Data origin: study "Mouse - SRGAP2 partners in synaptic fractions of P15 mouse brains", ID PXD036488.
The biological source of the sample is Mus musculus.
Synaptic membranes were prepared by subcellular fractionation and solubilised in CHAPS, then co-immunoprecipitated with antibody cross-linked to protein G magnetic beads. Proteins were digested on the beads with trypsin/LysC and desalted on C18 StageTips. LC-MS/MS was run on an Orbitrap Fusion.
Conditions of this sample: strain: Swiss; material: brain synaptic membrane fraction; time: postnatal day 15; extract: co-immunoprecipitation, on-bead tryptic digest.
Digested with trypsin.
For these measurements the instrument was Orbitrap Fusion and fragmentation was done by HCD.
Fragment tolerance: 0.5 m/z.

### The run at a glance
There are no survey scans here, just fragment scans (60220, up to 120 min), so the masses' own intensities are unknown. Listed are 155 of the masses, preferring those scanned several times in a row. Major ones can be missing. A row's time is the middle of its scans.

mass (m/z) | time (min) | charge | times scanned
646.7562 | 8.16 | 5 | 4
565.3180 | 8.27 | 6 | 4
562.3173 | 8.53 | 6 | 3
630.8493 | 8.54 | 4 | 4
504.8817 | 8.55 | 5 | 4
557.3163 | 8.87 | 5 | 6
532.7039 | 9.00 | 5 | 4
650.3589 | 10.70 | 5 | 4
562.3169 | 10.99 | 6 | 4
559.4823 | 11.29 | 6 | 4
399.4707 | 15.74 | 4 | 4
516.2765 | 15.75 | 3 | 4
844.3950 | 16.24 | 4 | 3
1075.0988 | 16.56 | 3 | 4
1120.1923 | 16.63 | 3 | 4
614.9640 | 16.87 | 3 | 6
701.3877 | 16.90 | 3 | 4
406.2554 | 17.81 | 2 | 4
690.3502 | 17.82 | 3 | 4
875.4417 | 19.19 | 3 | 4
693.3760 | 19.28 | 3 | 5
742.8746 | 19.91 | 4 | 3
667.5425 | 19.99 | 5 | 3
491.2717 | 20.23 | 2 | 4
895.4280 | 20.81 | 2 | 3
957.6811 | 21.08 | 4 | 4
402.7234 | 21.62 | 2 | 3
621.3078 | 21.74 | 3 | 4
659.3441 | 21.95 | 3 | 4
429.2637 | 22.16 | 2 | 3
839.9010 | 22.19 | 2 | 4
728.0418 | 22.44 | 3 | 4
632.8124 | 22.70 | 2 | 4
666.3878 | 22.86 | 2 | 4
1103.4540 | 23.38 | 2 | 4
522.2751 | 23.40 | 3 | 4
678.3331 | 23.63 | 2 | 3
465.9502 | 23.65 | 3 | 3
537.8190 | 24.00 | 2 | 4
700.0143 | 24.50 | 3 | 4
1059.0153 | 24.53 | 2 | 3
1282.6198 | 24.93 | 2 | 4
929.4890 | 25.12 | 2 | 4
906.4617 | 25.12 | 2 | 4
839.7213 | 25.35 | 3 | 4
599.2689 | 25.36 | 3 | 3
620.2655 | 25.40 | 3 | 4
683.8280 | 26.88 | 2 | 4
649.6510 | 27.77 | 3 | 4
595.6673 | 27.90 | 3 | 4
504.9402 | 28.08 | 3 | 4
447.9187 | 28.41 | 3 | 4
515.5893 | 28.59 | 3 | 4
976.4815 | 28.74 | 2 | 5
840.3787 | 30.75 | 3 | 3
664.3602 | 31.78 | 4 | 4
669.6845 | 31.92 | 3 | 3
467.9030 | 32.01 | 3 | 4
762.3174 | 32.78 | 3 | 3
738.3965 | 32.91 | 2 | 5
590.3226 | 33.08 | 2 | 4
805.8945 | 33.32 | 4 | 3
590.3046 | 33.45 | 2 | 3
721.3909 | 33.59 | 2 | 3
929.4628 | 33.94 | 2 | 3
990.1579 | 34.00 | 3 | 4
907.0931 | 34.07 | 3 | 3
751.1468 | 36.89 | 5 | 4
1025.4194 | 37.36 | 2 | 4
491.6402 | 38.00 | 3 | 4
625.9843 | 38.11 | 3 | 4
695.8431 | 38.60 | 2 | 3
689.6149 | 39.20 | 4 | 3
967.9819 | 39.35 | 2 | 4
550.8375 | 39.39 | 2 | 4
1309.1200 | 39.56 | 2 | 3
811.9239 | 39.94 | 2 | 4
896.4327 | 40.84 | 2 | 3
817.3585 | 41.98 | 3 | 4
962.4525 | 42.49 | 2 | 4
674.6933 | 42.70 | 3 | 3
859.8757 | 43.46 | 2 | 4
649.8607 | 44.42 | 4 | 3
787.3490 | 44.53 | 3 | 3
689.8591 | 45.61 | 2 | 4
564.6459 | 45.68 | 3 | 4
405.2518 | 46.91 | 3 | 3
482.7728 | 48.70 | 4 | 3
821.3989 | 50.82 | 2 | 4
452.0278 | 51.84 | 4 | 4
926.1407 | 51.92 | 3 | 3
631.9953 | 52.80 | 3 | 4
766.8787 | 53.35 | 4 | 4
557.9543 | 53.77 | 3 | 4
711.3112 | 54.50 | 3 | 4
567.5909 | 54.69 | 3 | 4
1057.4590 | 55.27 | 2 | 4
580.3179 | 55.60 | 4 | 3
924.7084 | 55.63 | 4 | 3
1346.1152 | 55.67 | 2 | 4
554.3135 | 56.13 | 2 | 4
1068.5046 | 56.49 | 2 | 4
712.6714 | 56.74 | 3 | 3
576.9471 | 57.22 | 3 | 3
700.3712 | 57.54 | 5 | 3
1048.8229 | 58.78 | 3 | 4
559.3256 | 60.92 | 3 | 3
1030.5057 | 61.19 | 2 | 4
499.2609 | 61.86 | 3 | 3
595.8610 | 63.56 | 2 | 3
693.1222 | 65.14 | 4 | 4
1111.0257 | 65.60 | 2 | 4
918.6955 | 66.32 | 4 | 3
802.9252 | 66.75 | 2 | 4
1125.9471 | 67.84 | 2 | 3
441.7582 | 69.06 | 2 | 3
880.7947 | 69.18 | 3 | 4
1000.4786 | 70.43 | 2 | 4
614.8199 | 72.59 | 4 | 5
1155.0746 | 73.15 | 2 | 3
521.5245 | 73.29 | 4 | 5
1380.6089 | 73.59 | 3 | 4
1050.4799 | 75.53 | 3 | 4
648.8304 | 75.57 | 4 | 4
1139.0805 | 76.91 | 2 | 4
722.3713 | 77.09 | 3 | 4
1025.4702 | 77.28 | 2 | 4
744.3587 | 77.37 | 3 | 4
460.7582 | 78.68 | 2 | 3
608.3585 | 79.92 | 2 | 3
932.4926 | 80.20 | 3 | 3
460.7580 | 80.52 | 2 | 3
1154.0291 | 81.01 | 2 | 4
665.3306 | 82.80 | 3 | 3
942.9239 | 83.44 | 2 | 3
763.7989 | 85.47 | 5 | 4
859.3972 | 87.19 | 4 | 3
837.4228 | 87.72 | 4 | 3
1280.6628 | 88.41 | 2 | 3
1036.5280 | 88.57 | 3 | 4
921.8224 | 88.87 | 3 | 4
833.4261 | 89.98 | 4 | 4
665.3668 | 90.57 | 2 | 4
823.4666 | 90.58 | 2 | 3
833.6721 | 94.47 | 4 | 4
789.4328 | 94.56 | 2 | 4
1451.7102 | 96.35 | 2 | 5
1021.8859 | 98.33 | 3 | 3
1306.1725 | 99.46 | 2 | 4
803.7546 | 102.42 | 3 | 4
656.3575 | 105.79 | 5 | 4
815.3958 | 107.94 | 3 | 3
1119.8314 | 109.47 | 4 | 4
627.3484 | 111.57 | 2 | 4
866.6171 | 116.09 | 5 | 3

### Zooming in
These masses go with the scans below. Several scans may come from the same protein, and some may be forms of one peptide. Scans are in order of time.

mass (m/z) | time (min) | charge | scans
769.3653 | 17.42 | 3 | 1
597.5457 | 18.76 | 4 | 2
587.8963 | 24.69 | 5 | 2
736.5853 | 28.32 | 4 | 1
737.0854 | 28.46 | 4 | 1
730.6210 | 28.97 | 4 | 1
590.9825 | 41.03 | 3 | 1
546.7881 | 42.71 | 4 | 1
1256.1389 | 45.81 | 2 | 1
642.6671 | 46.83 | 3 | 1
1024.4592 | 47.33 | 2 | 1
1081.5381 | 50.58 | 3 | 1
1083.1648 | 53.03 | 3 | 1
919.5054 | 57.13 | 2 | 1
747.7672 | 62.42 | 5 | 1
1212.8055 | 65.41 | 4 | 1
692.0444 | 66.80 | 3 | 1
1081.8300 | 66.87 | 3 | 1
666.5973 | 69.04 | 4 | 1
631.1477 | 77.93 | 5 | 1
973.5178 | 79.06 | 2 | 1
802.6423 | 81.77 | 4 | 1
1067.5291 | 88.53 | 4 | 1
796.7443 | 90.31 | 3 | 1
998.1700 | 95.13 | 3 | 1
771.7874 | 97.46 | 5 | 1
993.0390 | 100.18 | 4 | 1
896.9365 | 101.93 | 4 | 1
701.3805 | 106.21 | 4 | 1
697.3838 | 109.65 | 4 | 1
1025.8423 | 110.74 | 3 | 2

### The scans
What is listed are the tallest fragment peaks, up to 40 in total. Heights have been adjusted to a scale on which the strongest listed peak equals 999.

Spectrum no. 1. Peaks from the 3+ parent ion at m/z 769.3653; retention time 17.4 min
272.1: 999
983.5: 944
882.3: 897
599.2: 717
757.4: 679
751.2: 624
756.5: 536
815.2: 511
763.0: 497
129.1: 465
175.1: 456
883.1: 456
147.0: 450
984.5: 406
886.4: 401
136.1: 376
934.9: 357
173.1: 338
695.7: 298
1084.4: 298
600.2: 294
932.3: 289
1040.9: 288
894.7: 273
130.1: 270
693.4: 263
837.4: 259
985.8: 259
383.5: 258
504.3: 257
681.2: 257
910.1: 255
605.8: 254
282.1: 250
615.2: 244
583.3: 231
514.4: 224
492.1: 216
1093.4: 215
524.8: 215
Plausible peptides:
- SSPVNNHSSPSQTPALCPPETR | 90%
Fragment ions:
| m/z | ion |
|---|---|
| 147.0 | a2 |
| 175.1 | y1 or b2 |
| 272.1 | b3 |
| 492.1 | y9 2+ |
| 504.3 | b10 2+ |
| 599.2 | y5 or b6 |
| 815.2 | y7 |
| 886.4 | y8 |
| 983.5 | y9 |
| 984.5 | y9 isotope |
| 1084.4 | y10 |

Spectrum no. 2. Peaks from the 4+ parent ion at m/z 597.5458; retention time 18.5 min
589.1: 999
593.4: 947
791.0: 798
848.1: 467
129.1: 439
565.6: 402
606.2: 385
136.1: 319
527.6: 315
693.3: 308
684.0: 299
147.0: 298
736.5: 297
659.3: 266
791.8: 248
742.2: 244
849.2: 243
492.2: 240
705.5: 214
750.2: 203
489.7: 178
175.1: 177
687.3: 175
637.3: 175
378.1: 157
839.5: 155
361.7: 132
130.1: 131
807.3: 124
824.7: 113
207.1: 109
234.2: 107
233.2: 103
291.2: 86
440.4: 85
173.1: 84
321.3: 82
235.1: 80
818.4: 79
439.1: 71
Plausible peptides:
- YAMRDLVHRLPGGNNSNNSGSK | 99%
Fragment ions:
| m/z | ion |
|---|---|
| 129.1 | y1-H2O |
| 136.1 | immonium Y |
| 147.0 | y1 |
| 207.1 | a2 |
| 234.2 | y2 |
| 291.2 | y3 |
| 378.1 | y4 |
| 489.7 | y10 2+ or b13 3+ |
| 492.2 | y5 |
| 527.6 | b14 3+ |
| 565.6 | b15 3+ |
| 606.2 | y6 |
| 637.3 | b5 |
| 693.3 | y7 |
| 705.5 | b12 2+ |
| 750.2 | b6 |
| 791.0 | b14 2+ |
| 807.3 | y8 |
| 848.1 | b15 2+ |

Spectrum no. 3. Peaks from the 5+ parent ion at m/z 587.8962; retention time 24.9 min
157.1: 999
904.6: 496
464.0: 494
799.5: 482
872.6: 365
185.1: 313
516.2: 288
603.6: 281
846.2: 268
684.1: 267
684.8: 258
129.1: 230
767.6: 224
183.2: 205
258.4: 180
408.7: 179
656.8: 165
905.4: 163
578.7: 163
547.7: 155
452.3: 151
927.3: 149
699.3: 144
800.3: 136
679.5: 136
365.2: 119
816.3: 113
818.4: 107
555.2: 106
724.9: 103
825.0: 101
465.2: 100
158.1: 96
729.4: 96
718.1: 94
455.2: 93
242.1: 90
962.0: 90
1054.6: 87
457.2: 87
Plausible peptides:
- ALQSPEHHIDPIYEDRVYQKPPM(+15.99)R | 99%
Fragment ions:
| m/z | ion |
|---|---|
| 157.1 | a2 or y1-H2O |
| 185.1 | b2 |
| 516.2 | y4 |
| 603.6 | y14 3+ |
| 679.5 | y16 3+ |
| 718.1 | y11 2+ |
| 799.5 | y12 2+ |
| 816.3 | b14 2+ |
| 846.2 | y20 3+ |
| 904.6 | y14 2+ |
| 962.0 | y15 2+ |

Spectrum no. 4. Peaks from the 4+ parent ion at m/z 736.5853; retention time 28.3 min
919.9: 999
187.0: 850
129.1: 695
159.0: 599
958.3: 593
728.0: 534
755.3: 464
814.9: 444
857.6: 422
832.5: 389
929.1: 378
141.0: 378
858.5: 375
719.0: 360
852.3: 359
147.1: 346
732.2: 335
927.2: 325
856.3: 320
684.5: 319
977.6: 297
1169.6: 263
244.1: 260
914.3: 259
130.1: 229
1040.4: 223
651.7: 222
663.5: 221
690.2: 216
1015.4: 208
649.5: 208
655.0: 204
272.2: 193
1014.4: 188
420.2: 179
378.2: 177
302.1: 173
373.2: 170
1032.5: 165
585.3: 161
Plausible peptides:
- ADGEQDEEEKDDGEVKEIATPTHWSK | 99%
Fragment ions:
| m/z | ion |
|---|---|
| 129.1 | y1-H2O |
| 147.1 | y1 |
| 159.0 | immonium W |
| 187.0 | b2 |
| 244.1 | b3 |
| 373.2 | b4 |
| 378.2 | y6 2+ |
| 420.2 | y3 |
| 585.3 | y10 2+ |
| 649.5 | y11 2+ |
| 732.2 | precursor-H2O 4+ |
| 755.3 | y6 |
| 814.9 | b15-H2O 2+ or y21 3+ |
| 856.3 | y7 |
| 919.9 | y24 3+ |
| 927.2 | y8 |
| 958.3 | y25 3+ |
| 1040.4 | y9 |
| 1169.6 | y10 |

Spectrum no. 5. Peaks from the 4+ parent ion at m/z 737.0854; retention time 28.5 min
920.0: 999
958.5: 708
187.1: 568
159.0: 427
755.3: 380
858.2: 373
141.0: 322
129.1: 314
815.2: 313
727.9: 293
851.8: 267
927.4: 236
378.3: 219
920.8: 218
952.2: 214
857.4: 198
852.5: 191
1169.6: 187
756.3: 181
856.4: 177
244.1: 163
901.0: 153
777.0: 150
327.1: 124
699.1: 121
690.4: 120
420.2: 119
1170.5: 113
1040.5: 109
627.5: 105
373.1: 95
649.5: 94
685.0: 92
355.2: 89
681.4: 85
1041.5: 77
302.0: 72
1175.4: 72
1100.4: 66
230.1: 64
Plausible peptides:
- ADGEQDEEEKDDGEVKEIATPTHWSK at M+2 | 99%
Fragment ions:
| m/z | ion |
|---|---|
| 129.1 | y1-H2O |
| 159.0 | immonium W |
| 187.1 | b2 |
| 244.1 | b3 |
| 355.2 | b4-H2O |
| 373.1 | b4 |
| 378.3 | y6 2+ |
| 420.2 | y3 |
| 649.5 | y11 2+ |
| 681.4 | b12 2+ |
| 699.1 | y12 2+ |
| 755.3 | y6 |
| 756.3 | y6 isotope |
| 777.0 | y20 3+ |
| 856.4 | y7 |
| 901.0 | y23 3+ |
| 920.0 | y24 3+ |
| 927.4 | y8 |
| 952.2 | b17 2+ or y25-H2O 3+ |
| 958.5 | y25 3+ |
| 1040.5 | y9 |
| 1041.5 | y9 isotope |
| 1100.4 | y19 2+ |
| 1169.6 | y10 |
| 1170.5 | y10 isotope |

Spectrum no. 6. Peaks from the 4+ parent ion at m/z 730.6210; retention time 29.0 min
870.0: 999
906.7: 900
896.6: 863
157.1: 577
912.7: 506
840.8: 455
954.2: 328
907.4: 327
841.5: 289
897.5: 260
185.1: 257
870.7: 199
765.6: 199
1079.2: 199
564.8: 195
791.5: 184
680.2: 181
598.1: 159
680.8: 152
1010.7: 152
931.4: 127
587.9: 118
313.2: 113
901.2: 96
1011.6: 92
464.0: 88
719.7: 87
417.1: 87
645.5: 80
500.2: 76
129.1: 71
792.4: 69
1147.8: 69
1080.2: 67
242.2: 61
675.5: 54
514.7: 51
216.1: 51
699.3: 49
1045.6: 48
Compared with scan 3, this peptide measures about 15.99 Da lighter. Recurring here: scan 3's b2. Moved by the same mass, divided by the ion's charge: that scan's y4 to 500.2, y12 2+ to 791.5, y14 2+ to 896.6, y14 3+ to 598.1, y15 2+ to 954.2.
Plausible peptides:
- ALQSPEHHIDPIYEDRVYQKPPMR | 99%
Fragment ions:
| m/z | ion |
|---|---|
| 157.1 | a2 or y1-H2O |
| 185.1 | b2 |
| 313.2 | b3 |
| 500.2 | y4 |
| 564.8 | b10 2+ |
| 587.9 | y9 2+ |
| 598.1 | y14 3+ |
| 645.5 | y10 2+ |
| 719.7 | y17 3+ |
| 765.6 | y18 3+ |
| 791.5 | y12 2+ |
| 840.8 | y20 3+ |
| 870.0 | y21 3+ |
| 896.6 | y14 2+ |
| 912.7 | y22 3+ |
| 954.2 | y15 2+ |
| 1010.7 | y16 2+ |
| 1079.2 | y17 2+ |
| 1147.8 | y18 2+ |

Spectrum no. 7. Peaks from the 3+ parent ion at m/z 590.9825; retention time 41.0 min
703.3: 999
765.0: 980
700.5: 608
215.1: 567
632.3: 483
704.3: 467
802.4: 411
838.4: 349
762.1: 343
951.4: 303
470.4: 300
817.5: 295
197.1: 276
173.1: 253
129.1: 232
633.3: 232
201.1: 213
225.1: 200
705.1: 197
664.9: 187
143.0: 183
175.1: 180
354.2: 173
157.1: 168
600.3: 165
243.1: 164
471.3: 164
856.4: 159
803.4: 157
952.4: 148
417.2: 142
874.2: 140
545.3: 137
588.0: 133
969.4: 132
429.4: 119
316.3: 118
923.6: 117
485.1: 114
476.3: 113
Plausible peptides:
- ELEAERQIVASQLER | 99%
Fragment ions:
| m/z | ion |
|---|---|
| 157.1 | y1-H2O |
| 175.1 | y1 |
| 215.1 | a2 |
| 225.1 | b2-H2O |
| 243.1 | b2 |
| 354.2 | b3-H2O |
| 417.2 | y3 |
| 476.3 | b8-H2O 2+ |
| 485.1 | b8 2+ |
| 545.3 | y4 |
| 600.3 | y10 2+ |
| 632.3 | y5 |
| 633.3 | y5 isotope |
| 664.9 | y11 2+ |
| 700.5 | y12 2+ |
| 703.3 | y6 |
| 704.3 | y6 isotope |
| 765.0 | y13 2+ |
| 802.4 | y7 |
| 803.4 | y7 isotope |
| 856.4 | b7 |
| 969.4 | b8 |

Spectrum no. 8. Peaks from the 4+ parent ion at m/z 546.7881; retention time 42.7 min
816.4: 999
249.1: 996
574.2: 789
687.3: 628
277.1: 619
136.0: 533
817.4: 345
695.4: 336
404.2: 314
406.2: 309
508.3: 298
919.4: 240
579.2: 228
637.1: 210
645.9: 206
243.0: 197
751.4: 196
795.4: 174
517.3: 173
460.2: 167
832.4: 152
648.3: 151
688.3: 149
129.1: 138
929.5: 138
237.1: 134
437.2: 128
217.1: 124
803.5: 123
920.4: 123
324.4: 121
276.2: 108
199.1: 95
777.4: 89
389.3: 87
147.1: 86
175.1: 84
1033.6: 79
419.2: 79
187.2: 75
Plausible peptides:
- HVSIAASEVEQNPASFLKEK | 99%
Fragment ions:
| m/z | ion |
|---|---|
| 129.1 | y1-H2O |
| 147.1 | y1 |
| 237.1 | b2 |
| 276.2 | y2 |
| 404.2 | y3 |
| 419.2 | b4-H2O |
| 437.2 | b4 |
| 460.2 | y8 2+ |
| 508.3 | b5 |
| 517.3 | y4 or y9 2+ |
| 579.2 | b6 |
| 637.1 | b18 3+ or y11-H2O 2+ |
| 645.9 | y11 2+ |
| 648.3 | b7-H2O |
| 695.4 | y12 2+ |
| 751.4 | y6 |
| 777.4 | b8-H2O |
| 795.4 | b8 |
| 803.5 | y14 2+ |
| 919.4 | y8 |
| 920.4 | y8 isotope |
| 1033.6 | y9 |

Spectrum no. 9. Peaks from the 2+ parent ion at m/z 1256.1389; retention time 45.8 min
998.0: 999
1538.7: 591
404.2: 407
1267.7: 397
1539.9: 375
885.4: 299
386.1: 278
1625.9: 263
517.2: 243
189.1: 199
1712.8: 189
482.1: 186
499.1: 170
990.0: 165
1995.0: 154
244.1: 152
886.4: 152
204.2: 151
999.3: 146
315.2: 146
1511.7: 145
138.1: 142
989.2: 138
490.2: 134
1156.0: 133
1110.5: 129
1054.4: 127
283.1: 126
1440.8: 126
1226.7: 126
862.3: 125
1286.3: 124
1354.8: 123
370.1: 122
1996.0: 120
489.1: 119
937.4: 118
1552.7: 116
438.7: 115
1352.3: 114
Plausible peptides:
- STSQIPNASSPSSPTALANGTVQAPK | 90%
Fragment ions:
| m/z | ion |
|---|---|
| 189.1 | b2 |
| 244.1 | y2 |
| 315.2 | y3 |
| 386.1 | b4-H2O |
| 404.2 | b4 |
| 489.1 | a5 |
| 499.1 | b5-H2O |
| 517.2 | b5 |
| 885.4 | y9 |
| 886.4 | b9 |
| 989.2 | y21-H2O 2+ |
| 998.0 | y21 2+ |
| 1054.4 | y22 2+ |
| 1226.7 | b13-H2O |
| 1267.7 | y13 |
| 1354.8 | y14 |
| 1538.7 | y16 |
| 1539.9 | y16 isotope |
| 1625.9 | y17 |
| 1712.8 | y18 |
| 1995.0 | y21 |
| 1996.0 | y21 isotope |

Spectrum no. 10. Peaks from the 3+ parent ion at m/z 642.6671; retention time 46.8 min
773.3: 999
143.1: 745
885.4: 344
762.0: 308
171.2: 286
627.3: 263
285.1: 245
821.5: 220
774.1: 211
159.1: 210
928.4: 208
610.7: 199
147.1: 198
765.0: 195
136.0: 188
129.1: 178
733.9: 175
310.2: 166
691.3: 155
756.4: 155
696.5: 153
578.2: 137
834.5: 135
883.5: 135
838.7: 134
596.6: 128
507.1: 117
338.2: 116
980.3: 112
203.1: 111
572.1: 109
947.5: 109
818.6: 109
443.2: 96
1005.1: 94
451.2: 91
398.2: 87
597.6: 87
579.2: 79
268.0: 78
Plausible peptides:
- FHLASADWIEEPVRQK | 90%
Fragment ions:
| m/z | ion |
|---|---|
| 129.1 | y1-H2O |
| 143.1 | b2 2+ |
| 147.1 | y1 |
| 159.1 | immonium W |
| 268.0 | b2-NH3 |
| 285.1 | b2 |
| 398.2 | b3 |
| 443.2 | y7 2+ |
| 451.2 | b4-H2O |
| 627.3 | b6 or y5 |
| 756.4 | y6 |
| 765.0 | y13 2+ |
| 821.5 | y14 2+ |
| 885.4 | y7 |
| 928.4 | b8 |

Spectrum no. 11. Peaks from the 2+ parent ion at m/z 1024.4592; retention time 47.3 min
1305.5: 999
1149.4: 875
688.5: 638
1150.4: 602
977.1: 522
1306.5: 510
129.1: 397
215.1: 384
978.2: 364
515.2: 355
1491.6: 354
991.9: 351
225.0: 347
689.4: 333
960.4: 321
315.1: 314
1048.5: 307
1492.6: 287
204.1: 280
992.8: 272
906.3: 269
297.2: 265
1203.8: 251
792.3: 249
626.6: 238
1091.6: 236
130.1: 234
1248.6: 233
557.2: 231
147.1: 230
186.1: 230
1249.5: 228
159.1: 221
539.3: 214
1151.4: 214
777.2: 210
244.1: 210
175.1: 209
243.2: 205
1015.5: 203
Plausible peptides:
- EIEGQWGVTAAEEEEENK | 99%
Fragment ions:
| m/z | ion |
|---|---|
| 129.1 | y1-H2O |
| 147.1 | y1 |
| 159.1 | immonium W |
| 215.1 | a2 |
| 225.0 | b2-H2O |
| 243.2 | b2 or y2-H2O |
| 244.1 | y2-NH3 |
| 539.3 | b5-H2O |
| 557.2 | b5 |
| 777.2 | y6 |
| 906.3 | y7 |
| 1015.5 | precursor-H2O 2+ |
| 1048.5 | y9 |
| 1149.4 | y10 |
| 1150.4 | y10 isotope |
| 1248.6 | y11 |
| 1249.5 | y11 isotope |
| 1305.5 | y12 |
| 1306.5 | y12 isotope |
| 1491.6 | y13 |
| 1492.6 | y13 isotope |

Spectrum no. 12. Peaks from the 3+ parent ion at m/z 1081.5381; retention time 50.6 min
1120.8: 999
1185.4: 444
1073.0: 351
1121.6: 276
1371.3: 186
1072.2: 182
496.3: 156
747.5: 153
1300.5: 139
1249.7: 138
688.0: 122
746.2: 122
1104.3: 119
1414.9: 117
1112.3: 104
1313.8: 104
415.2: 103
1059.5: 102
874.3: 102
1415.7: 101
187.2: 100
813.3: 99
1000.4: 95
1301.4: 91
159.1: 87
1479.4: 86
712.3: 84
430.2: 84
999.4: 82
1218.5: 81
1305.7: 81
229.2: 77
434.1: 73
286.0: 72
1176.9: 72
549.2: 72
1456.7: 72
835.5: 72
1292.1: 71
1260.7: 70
Plausible peptides:
- SVVESDQEEPPGLEAAETPSAQPPQPLQRR | 90%
Fragment ions:
| m/z | ion |
|---|---|
| 159.1 | a2 |
| 187.2 | b2 |
| 286.0 | b3 |
| 415.2 | b4 |
| 496.3 | y8 2+ |
| 688.0 | y12 2+ |
| 747.5 | y21 3+ |
| 874.3 | b8 or y16 2+ |
| 1072.2 | y20 2+ |
| 1120.8 | y21 2+ |
| 1185.4 | y22 2+ |
| 1249.7 | y23 2+ |
| 1260.7 | y11-NH3 |
| 1313.8 | y24 2+ |
| 1371.3 | y25 2+ |
| 1414.9 | y26 2+ |
| 1456.7 | b28 2+ |
| 1479.4 | y27 2+ |

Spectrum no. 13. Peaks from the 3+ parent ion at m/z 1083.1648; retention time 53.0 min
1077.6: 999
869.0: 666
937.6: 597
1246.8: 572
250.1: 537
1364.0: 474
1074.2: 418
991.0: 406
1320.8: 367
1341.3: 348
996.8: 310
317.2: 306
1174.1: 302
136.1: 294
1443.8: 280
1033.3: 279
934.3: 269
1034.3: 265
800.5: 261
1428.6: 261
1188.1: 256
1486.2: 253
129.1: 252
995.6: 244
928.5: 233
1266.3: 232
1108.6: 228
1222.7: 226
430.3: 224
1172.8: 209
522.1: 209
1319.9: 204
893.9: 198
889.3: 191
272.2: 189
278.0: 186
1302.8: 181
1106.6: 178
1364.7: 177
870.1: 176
Plausible peptides:
- NYDESFFEDQVHHRPPASEYTMHLGLK | 99%
Fragment ions:
| m/z | ion |
|---|---|
| 129.1 | y1-H2O |
| 136.1 | immonium Y |
| 250.1 | a2 |
| 278.0 | b2 |
| 317.2 | y3 |
| 430.3 | y4 |
| 522.1 | b4 |
| 800.5 | y14 2+ |
| 869.0 | y15 2+ |
| 893.9 | b14-H2O 2+ |
| 928.5 | y16-H2O 2+ |
| 937.6 | y16 2+ |
| 991.0 | y25 3+ or b16-H2O 2+ |
| 996.8 | b25 3+ |
| 1077.6 | precursor-H2O 3+ |
| 1108.6 | y19 2+ |
| 1172.8 | y20 2+ |
| 1246.8 | y21 2+ |
| 1319.9 | y22 2+ |
| 1341.3 | b22 2+ |
| 1364.0 | y23 2+ |
| 1428.6 | y24 2+ |
| 1443.8 | y13 |

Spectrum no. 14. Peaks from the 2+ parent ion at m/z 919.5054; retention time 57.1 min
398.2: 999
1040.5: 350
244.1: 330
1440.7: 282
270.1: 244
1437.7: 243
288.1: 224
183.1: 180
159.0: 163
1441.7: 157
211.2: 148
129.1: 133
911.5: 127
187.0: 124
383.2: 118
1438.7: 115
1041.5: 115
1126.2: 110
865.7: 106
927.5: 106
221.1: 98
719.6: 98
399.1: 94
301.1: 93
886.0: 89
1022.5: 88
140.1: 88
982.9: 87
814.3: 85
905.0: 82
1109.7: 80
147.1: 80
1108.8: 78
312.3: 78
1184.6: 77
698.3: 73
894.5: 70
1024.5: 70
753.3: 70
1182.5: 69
Plausible peptides:
- SVTLPASSALSANKIPGPQ | 99%
Fragment ions:
| m/z | ion |
|---|---|
| 129.1 | y1-H2O |
| 147.1 | y1 |
| 159.0 | a2 |
| 187.0 | b2 |
| 244.1 | y2 |
| 270.1 | b3-H2O |
| 288.1 | b3 |
| 301.1 | y3 |
| 383.2 | b4-H2O |
| 398.2 | y4 |
| 399.1 | y4 isotope |
| 719.6 | y15 2+ |
| 753.3 | y7 |
| 814.3 | b9 |
| 894.5 | y9-NH3 |
| 911.5 | y9 |
| 927.5 | b10 |
| 1024.5 | y10 |
| 1437.7 | y15 |
| 1438.7 | y15 isotope |
| 1440.7 | b15 |
| 1441.7 | b15 isotope |

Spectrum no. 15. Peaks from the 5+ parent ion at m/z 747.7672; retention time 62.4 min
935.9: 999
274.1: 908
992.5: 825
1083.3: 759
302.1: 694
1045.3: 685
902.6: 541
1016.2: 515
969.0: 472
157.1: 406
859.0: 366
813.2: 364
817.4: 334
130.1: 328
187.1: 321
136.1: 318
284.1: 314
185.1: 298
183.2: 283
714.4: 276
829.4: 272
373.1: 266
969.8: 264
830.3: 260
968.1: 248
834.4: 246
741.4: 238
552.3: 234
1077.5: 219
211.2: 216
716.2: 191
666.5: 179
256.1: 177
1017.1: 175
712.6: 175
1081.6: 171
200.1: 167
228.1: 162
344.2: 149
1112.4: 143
Plausible peptides:
- DWALNSAAVVMEERKPLSTPGFHNSEEAISSSGSK at M+3 | 85%
Fragment ions:
| m/z | ion |
|---|---|
| 274.1 | a2 |
| 284.1 | b2-H2O |
| 302.1 | b2 |
| 344.2 | b6 2+ |
| 373.1 | b3 |
| 552.3 | y6 |
| 741.4 | b7-NH3 |
| 817.4 | y16 2+ |
| 829.4 | b8 |
| 859.0 | y24 3+ or y17-H2O 2+ |
| 902.6 | y25 3+ or y18-H2O 2+ |
| 968.1 | y19 2+ |
| 992.5 | y28 3+ |
| 1016.2 | y29 3+ or y20 2+ |
| 1081.6 | y11 |

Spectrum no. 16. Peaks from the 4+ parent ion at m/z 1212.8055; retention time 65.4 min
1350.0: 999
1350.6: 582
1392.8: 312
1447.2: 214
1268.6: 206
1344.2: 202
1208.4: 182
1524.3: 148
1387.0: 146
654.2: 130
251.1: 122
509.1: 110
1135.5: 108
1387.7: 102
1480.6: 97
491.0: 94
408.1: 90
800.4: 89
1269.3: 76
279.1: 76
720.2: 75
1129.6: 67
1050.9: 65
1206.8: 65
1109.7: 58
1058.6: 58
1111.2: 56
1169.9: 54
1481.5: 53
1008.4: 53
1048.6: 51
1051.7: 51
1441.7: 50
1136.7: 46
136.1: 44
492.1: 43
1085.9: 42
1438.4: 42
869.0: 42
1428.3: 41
Plausible peptides:
- DYETYQPFPNSTRNYDESFFEDQVHHRPPASEYTMHLGLK at M+2 | 85%
Fragment ions:
| m/z | ion |
|---|---|
| 136.1 | immonium Y |
| 251.1 | a2 |
| 279.1 | b2 |
| 408.1 | b3 |
| 491.0 | b4-H2O |
| 509.1 | b4 |
| 654.2 | b5-H2O |
| 869.0 | y15 2+ |
| 1050.9 | y18 2+ |
| 1135.5 | y28 3+ or b27 3+ |
| 1268.6 | y32 3+ |
| 1350.0 | y34 3+ or b33 3+ |
| 1392.8 | y35 3+ |
| 1428.3 | y24 2+ |
| 1480.6 | y37 3+ |

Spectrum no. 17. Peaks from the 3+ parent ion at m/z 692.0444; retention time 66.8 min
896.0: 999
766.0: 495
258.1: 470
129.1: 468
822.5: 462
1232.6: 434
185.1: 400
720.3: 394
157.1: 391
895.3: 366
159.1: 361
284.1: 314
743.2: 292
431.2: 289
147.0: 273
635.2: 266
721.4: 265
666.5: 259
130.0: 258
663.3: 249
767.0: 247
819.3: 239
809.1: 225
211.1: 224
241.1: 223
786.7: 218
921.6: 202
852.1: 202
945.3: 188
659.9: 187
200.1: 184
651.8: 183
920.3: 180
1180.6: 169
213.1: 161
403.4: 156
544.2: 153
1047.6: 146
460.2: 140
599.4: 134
Plausible peptides:
- SPVFIAQVGQDLVSQTEKK | 99%
Fragment ions:
| m/z | ion |
|---|---|
| 129.1 | y1-H2O |
| 147.0 | y1 |
| 157.1 | a2 |
| 185.1 | b2 |
| 258.1 | y2-NH3 |
| 284.1 | b3 |
| 431.2 | b4 |
| 544.2 | b5 |
| 663.3 | y18 3+ |
| 666.5 | y12 2+ |
| 720.3 | y6 |
| 766.0 | y14 2+ |
| 819.3 | y7 |
| 822.5 | y15 2+ |
| 896.0 | y16 2+ |
| 945.3 | y17 2+ |
| 1047.6 | y9 |
| 1232.6 | y11 |

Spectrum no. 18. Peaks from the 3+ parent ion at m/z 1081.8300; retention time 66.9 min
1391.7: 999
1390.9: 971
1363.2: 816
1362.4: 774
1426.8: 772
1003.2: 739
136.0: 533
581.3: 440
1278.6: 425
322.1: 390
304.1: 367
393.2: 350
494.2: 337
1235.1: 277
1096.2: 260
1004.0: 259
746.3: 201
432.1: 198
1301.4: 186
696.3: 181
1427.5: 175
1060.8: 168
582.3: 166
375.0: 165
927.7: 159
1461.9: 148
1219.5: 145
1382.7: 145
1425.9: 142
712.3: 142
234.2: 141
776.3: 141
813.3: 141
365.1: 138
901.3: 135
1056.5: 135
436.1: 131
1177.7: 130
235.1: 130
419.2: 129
Plausible peptides:
- ASYAAGPASNYADPYRQLQYCASVDSPYSK | 99%
Fragment ions:
| m/z | ion |
|---|---|
| 136.0 | immonium Y |
| 234.2 | y2 |
| 304.1 | b3-H2O |
| 322.1 | b3 |
| 365.1 | a4 |
| 393.2 | b4 |
| 436.1 | a5 |
| 494.2 | y4 |
| 581.3 | y5 |
| 582.3 | y5 isotope |
| 696.3 | y6 |
| 776.3 | b9 |
| 927.7 | y25 3+ |
| 1003.2 | y17 2+ |
| 1056.5 | y10 |
| 1060.8 | y18 2+ |
| 1096.2 | y19 2+ |
| 1177.7 | y20 2+ |
| 1219.5 | y11 |
| 1278.6 | y22 2+ |
| 1362.4 | y24 2+ |
| 1390.9 | y25 2+ |
| 1425.9 | y26 2+ |
| 1461.9 | y27 2+ |

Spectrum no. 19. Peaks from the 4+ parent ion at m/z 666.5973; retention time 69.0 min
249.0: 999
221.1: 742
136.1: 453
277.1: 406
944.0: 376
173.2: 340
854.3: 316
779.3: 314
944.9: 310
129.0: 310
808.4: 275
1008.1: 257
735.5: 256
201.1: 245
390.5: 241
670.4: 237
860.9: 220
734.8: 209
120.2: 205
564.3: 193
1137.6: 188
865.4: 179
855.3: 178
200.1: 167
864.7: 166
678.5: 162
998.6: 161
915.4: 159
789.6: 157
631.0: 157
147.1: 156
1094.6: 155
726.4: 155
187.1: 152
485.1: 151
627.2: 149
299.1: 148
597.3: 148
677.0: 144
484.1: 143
Plausible peptides:
- YILSGDGAGTLFIIDEKTGDIHATR | 99%
Fragment ions:
| m/z | ion |
|---|---|
| 120.2 | immonium F |
| 136.1 | immonium Y |
| 249.0 | a2 |
| 277.1 | b2 |
| 299.1 | y5 2+ |
| 390.5 | b3 |
| 484.1 | y4 |
| 564.3 | y10 2+ |
| 597.3 | y5 |
| 678.5 | y12 2+ |
| 734.8 | y13 2+ |
| 808.4 | y14 2+ |
| 865.4 | y15 2+ |
| 915.4 | y16 2+ |
| 944.0 | y17 2+ |
| 998.6 | y9 |
| 1008.1 | y19 2+ |
| 1137.6 | y22 2+ |

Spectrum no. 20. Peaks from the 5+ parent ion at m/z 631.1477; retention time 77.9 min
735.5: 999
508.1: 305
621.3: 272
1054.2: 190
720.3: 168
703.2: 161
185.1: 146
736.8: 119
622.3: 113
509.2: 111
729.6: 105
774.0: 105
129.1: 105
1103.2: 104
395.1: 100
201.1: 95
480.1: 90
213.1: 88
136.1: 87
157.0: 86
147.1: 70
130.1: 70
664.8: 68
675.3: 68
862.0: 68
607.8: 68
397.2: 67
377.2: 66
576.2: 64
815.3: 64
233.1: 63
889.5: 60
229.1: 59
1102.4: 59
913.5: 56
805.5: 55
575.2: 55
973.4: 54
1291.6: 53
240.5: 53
Plausible peptides:
- HEQILVLDPPSDLKFKGPFTDVVTTNLK | 90%
Fragment ions:
| m/z | ion |
|---|---|
| 129.1 | y1-H2O |
| 147.1 | y1 |
| 377.2 | b3-H2O |
| 395.1 | b3 |
| 480.1 | a4 |
| 508.1 | b4 |
| 509.2 | b4 isotope |
| 576.2 | y5 |
| 621.3 | b5 |
| 622.3 | b5 isotope |
| 675.3 | y6 |
| 703.2 | y19 3+ |
| 720.3 | b6 |
| 729.6 | b13 2+ or y20-H2O 3+ |
| 735.5 | y20 3+ |
| 774.0 | y21 3+ |
| 889.5 | y8 |
| 973.4 | y9-NH3 |
| 1054.2 | y19 2+ |
| 1102.4 | y20 2+ |
| 1291.6 | y12 |

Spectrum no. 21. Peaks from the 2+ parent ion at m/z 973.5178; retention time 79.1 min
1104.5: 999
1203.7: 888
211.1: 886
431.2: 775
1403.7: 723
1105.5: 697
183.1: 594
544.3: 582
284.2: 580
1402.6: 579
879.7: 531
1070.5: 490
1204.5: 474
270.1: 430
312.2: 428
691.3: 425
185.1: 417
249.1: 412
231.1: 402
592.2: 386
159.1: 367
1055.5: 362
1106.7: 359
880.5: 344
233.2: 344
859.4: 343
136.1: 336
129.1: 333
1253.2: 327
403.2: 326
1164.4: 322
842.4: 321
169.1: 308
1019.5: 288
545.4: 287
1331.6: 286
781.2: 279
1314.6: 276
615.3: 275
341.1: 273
Against scan 17, this peptide measures about 128.09 Da lighter. Shared peaks include scan 17's b2, b3, b4 and b5. Shifted by that mass: that scan's y6 to 592.2 (y5 here), y7 to 691.3 (y6 here), y11 to 1104.5 (y10 here).
Plausible peptides:
- SPVFIAQVGQDLVSQTEK | 99%
Fragment ions:
| m/z | ion |
|---|---|
| 129.1 | y1-H2O |
| 185.1 | b2 |
| 284.2 | b3 |
| 403.2 | a4 |
| 431.2 | b4 |
| 544.3 | b5 |
| 592.2 | y5 |
| 615.3 | b6 |
| 691.3 | y6 |
| 842.4 | b8 |
| 1104.5 | y10 |
| 1105.5 | y10 isotope |
| 1203.7 | y11 |
| 1204.5 | y11 isotope |
| 1314.6 | y12-NH3 |
| 1331.6 | y12 |
| 1402.6 | y13 |

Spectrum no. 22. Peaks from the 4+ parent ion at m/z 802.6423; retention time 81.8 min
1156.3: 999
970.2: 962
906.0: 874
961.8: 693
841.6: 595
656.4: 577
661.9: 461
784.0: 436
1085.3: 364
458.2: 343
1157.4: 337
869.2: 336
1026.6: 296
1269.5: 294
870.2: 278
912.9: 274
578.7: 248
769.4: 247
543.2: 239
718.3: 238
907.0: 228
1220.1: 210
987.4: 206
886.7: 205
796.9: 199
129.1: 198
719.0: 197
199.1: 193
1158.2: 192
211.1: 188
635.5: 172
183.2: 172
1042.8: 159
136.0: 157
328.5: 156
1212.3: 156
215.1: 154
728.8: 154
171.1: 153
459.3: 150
Plausible peptides:
- DDENHEESEALQEDMLGNRLLLPTPTIK | 90%
Fragment ions:
| m/z | ion |
|---|---|
| 129.1 | y1-H2O |
| 458.2 | y4 |
| 543.2 | b9 2+ |
| 578.7 | b10 2+ |
| 635.5 | b11 2+ |
| 656.4 | y6 |
| 661.9 | y12 2+ |
| 718.3 | y13 2+ |
| 769.4 | y7 |
| 784.0 | y14 2+ |
| 841.6 | y15 2+ |
| 869.2 | b7 |
| 886.7 | b15 2+ |
| 906.0 | y16 2+ |
| 970.2 | y17 2+ |
| 1026.6 | y18 2+ |
| 1085.3 | b9 |
| 1156.3 | b10 |
| 1157.4 | b10 isotope |
| 1220.1 | b21 2+ |
| 1269.5 | b11 |

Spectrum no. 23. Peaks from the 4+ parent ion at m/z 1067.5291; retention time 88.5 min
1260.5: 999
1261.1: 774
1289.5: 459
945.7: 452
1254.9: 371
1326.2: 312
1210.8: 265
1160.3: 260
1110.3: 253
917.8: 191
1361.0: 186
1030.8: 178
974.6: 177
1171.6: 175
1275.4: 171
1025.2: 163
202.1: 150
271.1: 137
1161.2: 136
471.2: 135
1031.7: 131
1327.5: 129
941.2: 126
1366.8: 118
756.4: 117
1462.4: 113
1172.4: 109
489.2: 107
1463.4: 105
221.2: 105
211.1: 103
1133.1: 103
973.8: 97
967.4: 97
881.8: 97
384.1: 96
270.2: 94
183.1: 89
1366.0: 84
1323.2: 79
Plausible peptides:
- NSSLSPGLNTSNGDGSETETTSAILASVKEQELQFERLTR | 90%
Fragment ions:
| m/z | ion |
|---|---|
| 202.1 | b2 |
| 271.1 | b3-H2O |
| 384.1 | b4-H2O |
| 471.2 | b5-H2O |
| 489.2 | b5 |
| 756.4 | b8 |
| 917.8 | y15 2+ |
| 1030.8 | y17 2+ |
| 1160.3 | y20 2+ |
| 1171.6 | y32 3+ |
| 1210.8 | y21 2+ |
| 1260.5 | y35 3+ |
| 1275.4 | y22 2+ |
| 1289.5 | y36 3+ |
| 1327.5 | b14-NH3 or y37 3+ |
| 1462.4 | y26 2+ |

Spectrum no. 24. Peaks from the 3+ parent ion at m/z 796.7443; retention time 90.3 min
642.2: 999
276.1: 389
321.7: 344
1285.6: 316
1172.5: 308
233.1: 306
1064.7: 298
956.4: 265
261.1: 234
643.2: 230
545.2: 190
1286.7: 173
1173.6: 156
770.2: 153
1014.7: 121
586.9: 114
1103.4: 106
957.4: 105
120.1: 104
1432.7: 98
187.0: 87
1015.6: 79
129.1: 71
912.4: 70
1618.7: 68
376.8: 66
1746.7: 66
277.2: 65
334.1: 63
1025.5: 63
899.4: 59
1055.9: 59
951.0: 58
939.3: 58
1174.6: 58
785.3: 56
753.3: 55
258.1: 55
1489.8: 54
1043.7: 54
Plausible peptides:
- FIVEGLRDLELFGEQPPGDTR | 99%
Fragment ions:
| m/z | ion |
|---|---|
| 187.0 | y3-H2O 2+ |
| 233.1 | a2 |
| 258.1 | y2-H2O |
| 261.1 | b2 |
| 276.1 | y2 |
| 321.7 | y6 2+ |
| 545.2 | y5 |
| 586.9 | b10 2+ |
| 642.2 | y6 |
| 753.3 | y7-NH3 |
| 770.2 | y7 |
| 899.4 | y8 |
| 912.4 | b8-H2O |
| 939.3 | y9-NH3 |
| 956.4 | y9 |
| 957.4 | y9 isotope |
| 1014.7 | y18 2+ |
| 1025.5 | b9-H2O |
| 1043.7 | b9 |
| 1064.7 | y19 2+ |
| 1103.4 | y10 |
| 1172.5 | b10 |
| 1173.6 | b10 isotope |
| 1285.6 | b11 |
| 1286.7 | b11 isotope |
| 1432.7 | b12 |
| 1489.8 | b13 |
| 1618.7 | b14 |
| 1746.7 | b15 |

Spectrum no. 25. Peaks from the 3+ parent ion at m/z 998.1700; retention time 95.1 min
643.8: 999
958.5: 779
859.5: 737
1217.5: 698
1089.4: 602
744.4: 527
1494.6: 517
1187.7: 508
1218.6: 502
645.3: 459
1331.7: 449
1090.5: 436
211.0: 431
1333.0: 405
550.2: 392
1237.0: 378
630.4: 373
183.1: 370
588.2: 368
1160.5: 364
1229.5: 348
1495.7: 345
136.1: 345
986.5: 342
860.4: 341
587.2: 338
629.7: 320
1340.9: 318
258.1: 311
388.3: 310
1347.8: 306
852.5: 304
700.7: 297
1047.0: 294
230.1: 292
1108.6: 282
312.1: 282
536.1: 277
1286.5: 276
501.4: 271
Plausible peptides:
- QESKDGEENVGLIVYNGAMVDVGSLLQK | 99%
Fragment ions:
| m/z | ion |
|---|---|
| 136.1 | immonium Y |
| 230.1 | a2 |
| 258.1 | b2 |
| 388.3 | y3 |
| 501.4 | y4 |
| 587.2 | b11 2+ |
| 588.2 | y5 or b5 |
| 643.8 | b12 2+ |
| 645.3 | y6 |
| 700.7 | b13 2+ |
| 744.4 | y7 |
| 859.5 | y8 |
| 860.4 | y8 isotope |
| 958.5 | y9 |
| 1089.4 | y10 |
| 1090.5 | y10 isotope |
| 1160.5 | y11 |
| 1217.5 | y12 |
| 1218.6 | y12 isotope |
| 1286.5 | b12 |
| 1331.7 | y13 |
| 1494.6 | y14 |
| 1495.7 | y14 isotope |

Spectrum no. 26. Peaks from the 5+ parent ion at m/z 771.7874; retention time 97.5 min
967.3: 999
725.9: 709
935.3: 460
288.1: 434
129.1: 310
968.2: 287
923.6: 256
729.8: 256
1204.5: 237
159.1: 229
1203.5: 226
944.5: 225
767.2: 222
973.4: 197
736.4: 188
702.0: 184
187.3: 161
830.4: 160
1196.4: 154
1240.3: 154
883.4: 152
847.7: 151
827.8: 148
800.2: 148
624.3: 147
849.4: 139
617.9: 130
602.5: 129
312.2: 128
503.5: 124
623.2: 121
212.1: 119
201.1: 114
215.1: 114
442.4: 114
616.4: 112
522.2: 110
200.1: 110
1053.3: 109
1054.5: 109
Plausible peptides:
- FM(+15.99)VQTIFAPPNISDMEAVWKEAKPDELMDSKLR at M+2 | 85%
Fragment ions:
| m/z | ion |
|---|---|
| 159.1 | immonium W |
| 288.1 | y2 |
| 312.2 | b5 2+ |
| 442.4 | b7 2+ |
| 503.5 | y4 |
| 522.2 | b4 |
| 602.5 | y10 2+ |
| 623.2 | b5 |
| 702.0 | y12 2+ |
| 736.4 | b6 |
| 830.4 | y14 2+ |
| 883.4 | b7 |
| 923.6 | y15 2+ |
| 935.3 | y24 3+ |
| 967.3 | y25 3+ |
| 973.4 | y8-H2O or y16 2+ |
| 1196.4 | y20 2+ |
| 1203.5 | y10 |

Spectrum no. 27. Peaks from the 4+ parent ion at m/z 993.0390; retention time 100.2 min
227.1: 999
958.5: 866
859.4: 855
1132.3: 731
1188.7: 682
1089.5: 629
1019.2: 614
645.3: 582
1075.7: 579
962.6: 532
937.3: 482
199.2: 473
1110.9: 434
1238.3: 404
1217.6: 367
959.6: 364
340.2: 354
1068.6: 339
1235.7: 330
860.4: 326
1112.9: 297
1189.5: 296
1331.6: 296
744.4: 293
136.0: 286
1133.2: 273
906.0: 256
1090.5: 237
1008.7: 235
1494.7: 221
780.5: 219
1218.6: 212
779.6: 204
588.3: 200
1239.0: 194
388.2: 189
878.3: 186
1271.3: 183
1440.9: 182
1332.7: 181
Relative to scan 25, the neutral mass is about 976.64 Da heavier. Recurring here: that scan's y6, y7, y8, y9, y10, y12, y13 and y14. Moved by the same mass, divided by the ion's charge: that scan's b11 2+ to 1075.7 (b20 2+ here), b12 2+ to 1132.3 (b21 2+ here), b13 2+ to 1188.7 (b22 2+ here).
Plausible peptides:
- LLLPTPTIKQESKDGEENVGLIVYNGAMVDVGSLLQK | 90%
Fragment ions:
| m/z | ion |
|---|---|
| 136.0 | immonium Y |
| 199.2 | a2 |
| 227.1 | b2 |
| 340.2 | b3 |
| 388.2 | y3 |
| 588.3 | y5 |
| 645.3 | y6 |
| 744.4 | y7 |
| 859.4 | y8 |
| 860.4 | y8 isotope |
| 937.3 | b26 3+ |
| 958.5 | y9 |
| 959.6 | y9 isotope |
| 1075.7 | b20 2+ |
| 1089.5 | y10 |
| 1090.5 | y10 isotope |
| 1132.3 | b21 2+ |
| 1188.7 | b22 2+ |
| 1217.6 | y12 |
| 1218.6 | y12 isotope |
| 1238.3 | b23 2+ |
| 1331.6 | y13 |
| 1332.7 | y13 isotope |
| 1440.9 | b27 2+ |
| 1494.7 | y14 |

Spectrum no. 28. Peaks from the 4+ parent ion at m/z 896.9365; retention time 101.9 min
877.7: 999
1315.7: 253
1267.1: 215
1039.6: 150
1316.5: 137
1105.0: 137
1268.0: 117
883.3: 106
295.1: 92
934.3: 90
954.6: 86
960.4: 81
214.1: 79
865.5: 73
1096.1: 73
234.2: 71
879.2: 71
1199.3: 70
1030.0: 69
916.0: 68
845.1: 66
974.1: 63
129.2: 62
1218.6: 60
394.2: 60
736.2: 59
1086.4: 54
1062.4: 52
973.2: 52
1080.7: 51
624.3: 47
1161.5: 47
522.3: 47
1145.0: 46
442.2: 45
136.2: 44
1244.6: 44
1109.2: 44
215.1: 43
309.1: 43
Plausible peptides:
- FM(+15.99)VQTIFAPPNISDMEAVWKEAKPDELMDSK at M+1 | 90%
Fragment ions:
| m/z | ion |
|---|---|
| 129.2 | y1-H2O |
| 234.2 | y2 |
| 295.1 | b2 |
| 394.2 | b3 |
| 522.3 | b4 |
| 877.7 | y23 3+ |
| 883.3 | b7 |
| 934.3 | y8 |
| 954.6 | b8 |
| 1062.4 | y9 |
| 1096.1 | y19-H2O 2+ |
| 1105.0 | y19 2+ |
| 1218.6 | y21 2+ |
| 1267.1 | y22 2+ |
| 1315.7 | y23 2+ |

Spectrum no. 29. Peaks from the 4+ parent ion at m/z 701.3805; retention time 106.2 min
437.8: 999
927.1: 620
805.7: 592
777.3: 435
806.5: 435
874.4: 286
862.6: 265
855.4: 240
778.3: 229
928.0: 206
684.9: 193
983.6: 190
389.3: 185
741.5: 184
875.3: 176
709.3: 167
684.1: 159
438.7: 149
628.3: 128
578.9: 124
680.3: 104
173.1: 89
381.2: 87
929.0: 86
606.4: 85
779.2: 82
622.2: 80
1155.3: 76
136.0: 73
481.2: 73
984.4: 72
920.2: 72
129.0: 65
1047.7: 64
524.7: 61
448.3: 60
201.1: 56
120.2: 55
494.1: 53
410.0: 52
Plausible peptides:
- SEVTELRRVLQGLEIELQSQLSM(+15.99)K | 90%
Fragment ions:
| m/z | ion |
|---|---|
| 129.0 | y1-H2O |
| 381.2 | y3 |
| 494.1 | y4 |
| 622.2 | y5 |
| 684.9 | b12 2+ |
| 709.3 | y6 |
| 741.5 | b13 2+ |
| 805.7 | b14 2+ |
| 862.6 | b15 2+ |
| 927.1 | b16 2+ |
| 983.6 | b17 2+ |
| 1047.7 | b18 2+ |
| 1155.3 | b20 2+ |

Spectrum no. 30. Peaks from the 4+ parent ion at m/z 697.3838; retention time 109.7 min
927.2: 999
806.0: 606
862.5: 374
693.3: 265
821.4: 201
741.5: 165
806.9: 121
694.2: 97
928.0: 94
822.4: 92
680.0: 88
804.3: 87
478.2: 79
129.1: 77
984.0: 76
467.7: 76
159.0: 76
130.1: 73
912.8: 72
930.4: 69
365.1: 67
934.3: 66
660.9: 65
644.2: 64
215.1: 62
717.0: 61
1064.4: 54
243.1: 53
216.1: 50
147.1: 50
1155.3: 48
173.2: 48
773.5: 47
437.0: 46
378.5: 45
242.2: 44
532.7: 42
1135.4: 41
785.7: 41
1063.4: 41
Compared with scan 29, the neutral mass is about 15.99 Da lighter. The peaks in common include that scan's b13 2+, b14 2+, b15 2+, b16 2+, b17 2+ and b20 2+. Shifted by that mass: that scan's y3 to 365.1, y4 to 478.2, y6 to 693.3.
Plausible peptides:
- SEVTELRRVLQGLEIELQSQLSMK | 90%
Fragment ions:
| m/z | ion |
|---|---|
| 129.1 | y1-H2O |
| 147.1 | y1 |
| 365.1 | y3 |
| 467.7 | y8 2+ |
| 478.2 | y4 |
| 693.3 | y6 |
| 694.2 | y6 isotope |
| 741.5 | b13 2+ |
| 804.3 | y7-NH3 |
| 806.0 | b14 2+ |
| 821.4 | y7 |
| 822.4 | y7 isotope |
| 862.5 | b15 2+ |
| 927.2 | b16 2+ |
| 934.3 | y8 |
| 984.0 | b17 2+ |
| 1063.4 | y9 |
| 1064.4 | y18 2+ |
| 1155.3 | b20 2+ |

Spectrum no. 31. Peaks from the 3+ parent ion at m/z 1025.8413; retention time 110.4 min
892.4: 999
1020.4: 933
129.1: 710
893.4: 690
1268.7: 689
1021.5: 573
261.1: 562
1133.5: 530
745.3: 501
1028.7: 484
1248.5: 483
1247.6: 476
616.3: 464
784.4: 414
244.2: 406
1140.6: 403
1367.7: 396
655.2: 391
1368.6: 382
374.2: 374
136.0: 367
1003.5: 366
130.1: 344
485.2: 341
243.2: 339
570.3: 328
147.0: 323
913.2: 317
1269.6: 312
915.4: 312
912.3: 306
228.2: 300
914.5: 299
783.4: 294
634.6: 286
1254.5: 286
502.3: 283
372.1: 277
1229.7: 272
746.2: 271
Plausible peptides:
- KDLGQLQENLEVSENMNLQFENQLNK | 99%
Fragment ions:
| m/z | ion |
|---|---|
| 129.1 | y1-H2O |
| 147.0 | y1 |
| 243.2 | y2-H2O |
| 244.2 | b2 |
| 261.1 | y2 |
| 374.2 | y3 |
| 502.3 | y4 |
| 570.3 | b10 2+ |
| 616.3 | y5 |
| 634.6 | b11 2+ |
| 655.2 | b6 |
| 745.3 | y6 |
| 746.2 | y6 isotope |
| 783.4 | b7 |
| 892.4 | y7 |
| 893.4 | y7 isotope |
| 912.3 | b8 |
| 915.4 | b16 2+ |
| 1020.4 | y8 |
| 1021.5 | y8 isotope |
| 1028.7 | b18 2+ |
| 1133.5 | y9 |
| 1247.6 | y10 |
| 1268.7 | b11 |
| 1269.6 | b11 isotope |
| 1367.7 | b12 |
| 1368.6 | b12 isotope |

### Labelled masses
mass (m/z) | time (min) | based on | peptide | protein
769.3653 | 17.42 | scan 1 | SSPVNNHSSPSQTPALCPPETR | Cep170
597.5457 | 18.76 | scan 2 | YAMRDLVHRLPGGNNSNNSGSK | Ctnnd2
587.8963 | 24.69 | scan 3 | ALQSPEHHIDPIYEDRVYQKPPM(+15.99)R | Ctnnd2
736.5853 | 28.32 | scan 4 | ADGEQDEEEKDDGEVKEIATPTHWSK | Ccar1
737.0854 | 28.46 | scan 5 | ADGEQDEEEKDDGEVKEIATPTHWSK at M+2 | Ccar1
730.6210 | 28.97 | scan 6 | ALQSPEHHIDPIYEDRVYQKPPMR | Ctnnd2
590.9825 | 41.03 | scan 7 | ELEAERQIVASQLER | Ctnnd2
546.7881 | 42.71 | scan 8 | HVSIAASEVEQNPASFLKEK | Gpr158
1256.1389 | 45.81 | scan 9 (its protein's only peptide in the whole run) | STSQIPNASSPSSPTALANGTVQAPK | Lpcat4 (rests on one peptide)
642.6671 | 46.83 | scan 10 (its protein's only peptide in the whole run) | FHLASADWIEEPVRQK | Mrpl58 (rests on one peptide)
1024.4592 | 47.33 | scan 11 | EIEGQWGVTAAEEEEENK | Tubgcp3
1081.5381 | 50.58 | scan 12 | SVVESDQEEPPGLEAAETPSAQPPQPLQRR | Wnk2
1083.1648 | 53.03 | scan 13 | NYDESFFEDQVHHRPPASEYTMHLGLK | Ctnnd2
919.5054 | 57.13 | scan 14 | SVTLPASSALSANKIPGPQ | Gpr158
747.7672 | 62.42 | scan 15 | DWALNSAAVVMEERKPLSTPGFHNSEEAISSSGSK at M+3 | Cep170
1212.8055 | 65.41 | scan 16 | DYETYQPFPNSTRNYDESFFEDQVHHRPPASEYTMHLGLK at M+2 | Ctnnd2
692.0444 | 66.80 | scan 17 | SPVFIAQVGQDLVSQTEKK | Grk5
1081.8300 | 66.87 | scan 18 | ASYAAGPASNYADPYRQLQYCASVDSPYSK | Ctnnd2
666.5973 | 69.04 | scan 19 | YILSGDGAGTLFIIDEKTGDIHATR | Cdh10
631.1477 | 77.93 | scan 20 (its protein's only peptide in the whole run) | HEQILVLDPPSDLKFKGPFTDVVTTNLK | Vapa (rests on one peptide)
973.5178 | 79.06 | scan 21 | SPVFIAQVGQDLVSQTEK | Grk5
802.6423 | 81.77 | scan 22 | DDENHEESEALQEDMLGNRLLLPTPTIK | Ccar1
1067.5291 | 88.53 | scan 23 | NSSLSPGLNTSNGDGSETETTSAILASVKEQELQFERLTR | Ctnnd2
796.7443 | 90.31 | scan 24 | FIVEGLRDLELFGEQPPGDTR | Strada
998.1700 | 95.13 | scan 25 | QESKDGEENVGLIVYNGAMVDVGSLLQK | Ccar1
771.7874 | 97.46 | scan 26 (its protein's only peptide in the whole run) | FM(+15.99)VQTIFAPPNISDMEAVWKEAKPDELMDSKLR at M+2 | Vapa (rests on one peptide)
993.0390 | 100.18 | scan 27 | LLLPTPTIKQESKDGEENVGLIVYNGAMVDVGSLLQK | Ccar1
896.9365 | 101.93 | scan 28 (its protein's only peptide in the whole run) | FM(+15.99)VQTIFAPPNISDMEAVWKEAKPDELMDSK at M+1 | Vapa (rests on one peptide)
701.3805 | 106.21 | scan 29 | SEVTELRRVLQGLEIELQSQLSM(+15.99)K | KRT16 of Homo sapiens (or a close relative), a contaminant
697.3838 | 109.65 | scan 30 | SEVTELRRVLQGLEIELQSQLSMK | KRT16 of Homo sapiens (or a close relative), a contaminant
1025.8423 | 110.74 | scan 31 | KDLGQLQENLEVSENMNLQFENQLNK | Ccar1

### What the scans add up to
- Scans 1 and 15: 2 peptides of Centrosomal protein of 170 kDa (Cep170, Q6A065). These scans cover residues 544-578 and 1521-1542 of its 1588 residues.
- Scans 2, 3, 6, 7, 13, 16, 18 and 23: 7 peptides of Catenin delta-2 (Ctnnd2, O35927). These scans cover residues 28-82, 409-432, 486-515, 954-975 and 1175-1214 of its 1247 residues.
- Scans 4, 5, 22, 25, 27 and 31: 5 peptides of Cell division cycle and apoptosis regulator protein 1 (Ccar1, Q8CH18). These scans cover residues 605-630, 981-1036 and 1084-1109 of its 1146 residues.
- Scans 8 and 14: 2 peptides of Metabotropic glycine receptor (Gpr158, Q8C419). These scans cover residues 1022-1041 and 1181-1199 of its 1200 residues.
- Scans 17 and 21: 2 peptides of G protein-coupled receptor kinase 5 (Grk5, Q8VEB1). These scans cover residues 114-132 of its 590 residues.
- Scans 20, 26 and 28: 3 peptides of Vesicle-associated membrane protein-associated protein A (Vapa, Q9WV55). These scans cover residues 11-38 and 95-127 of its 249 residues.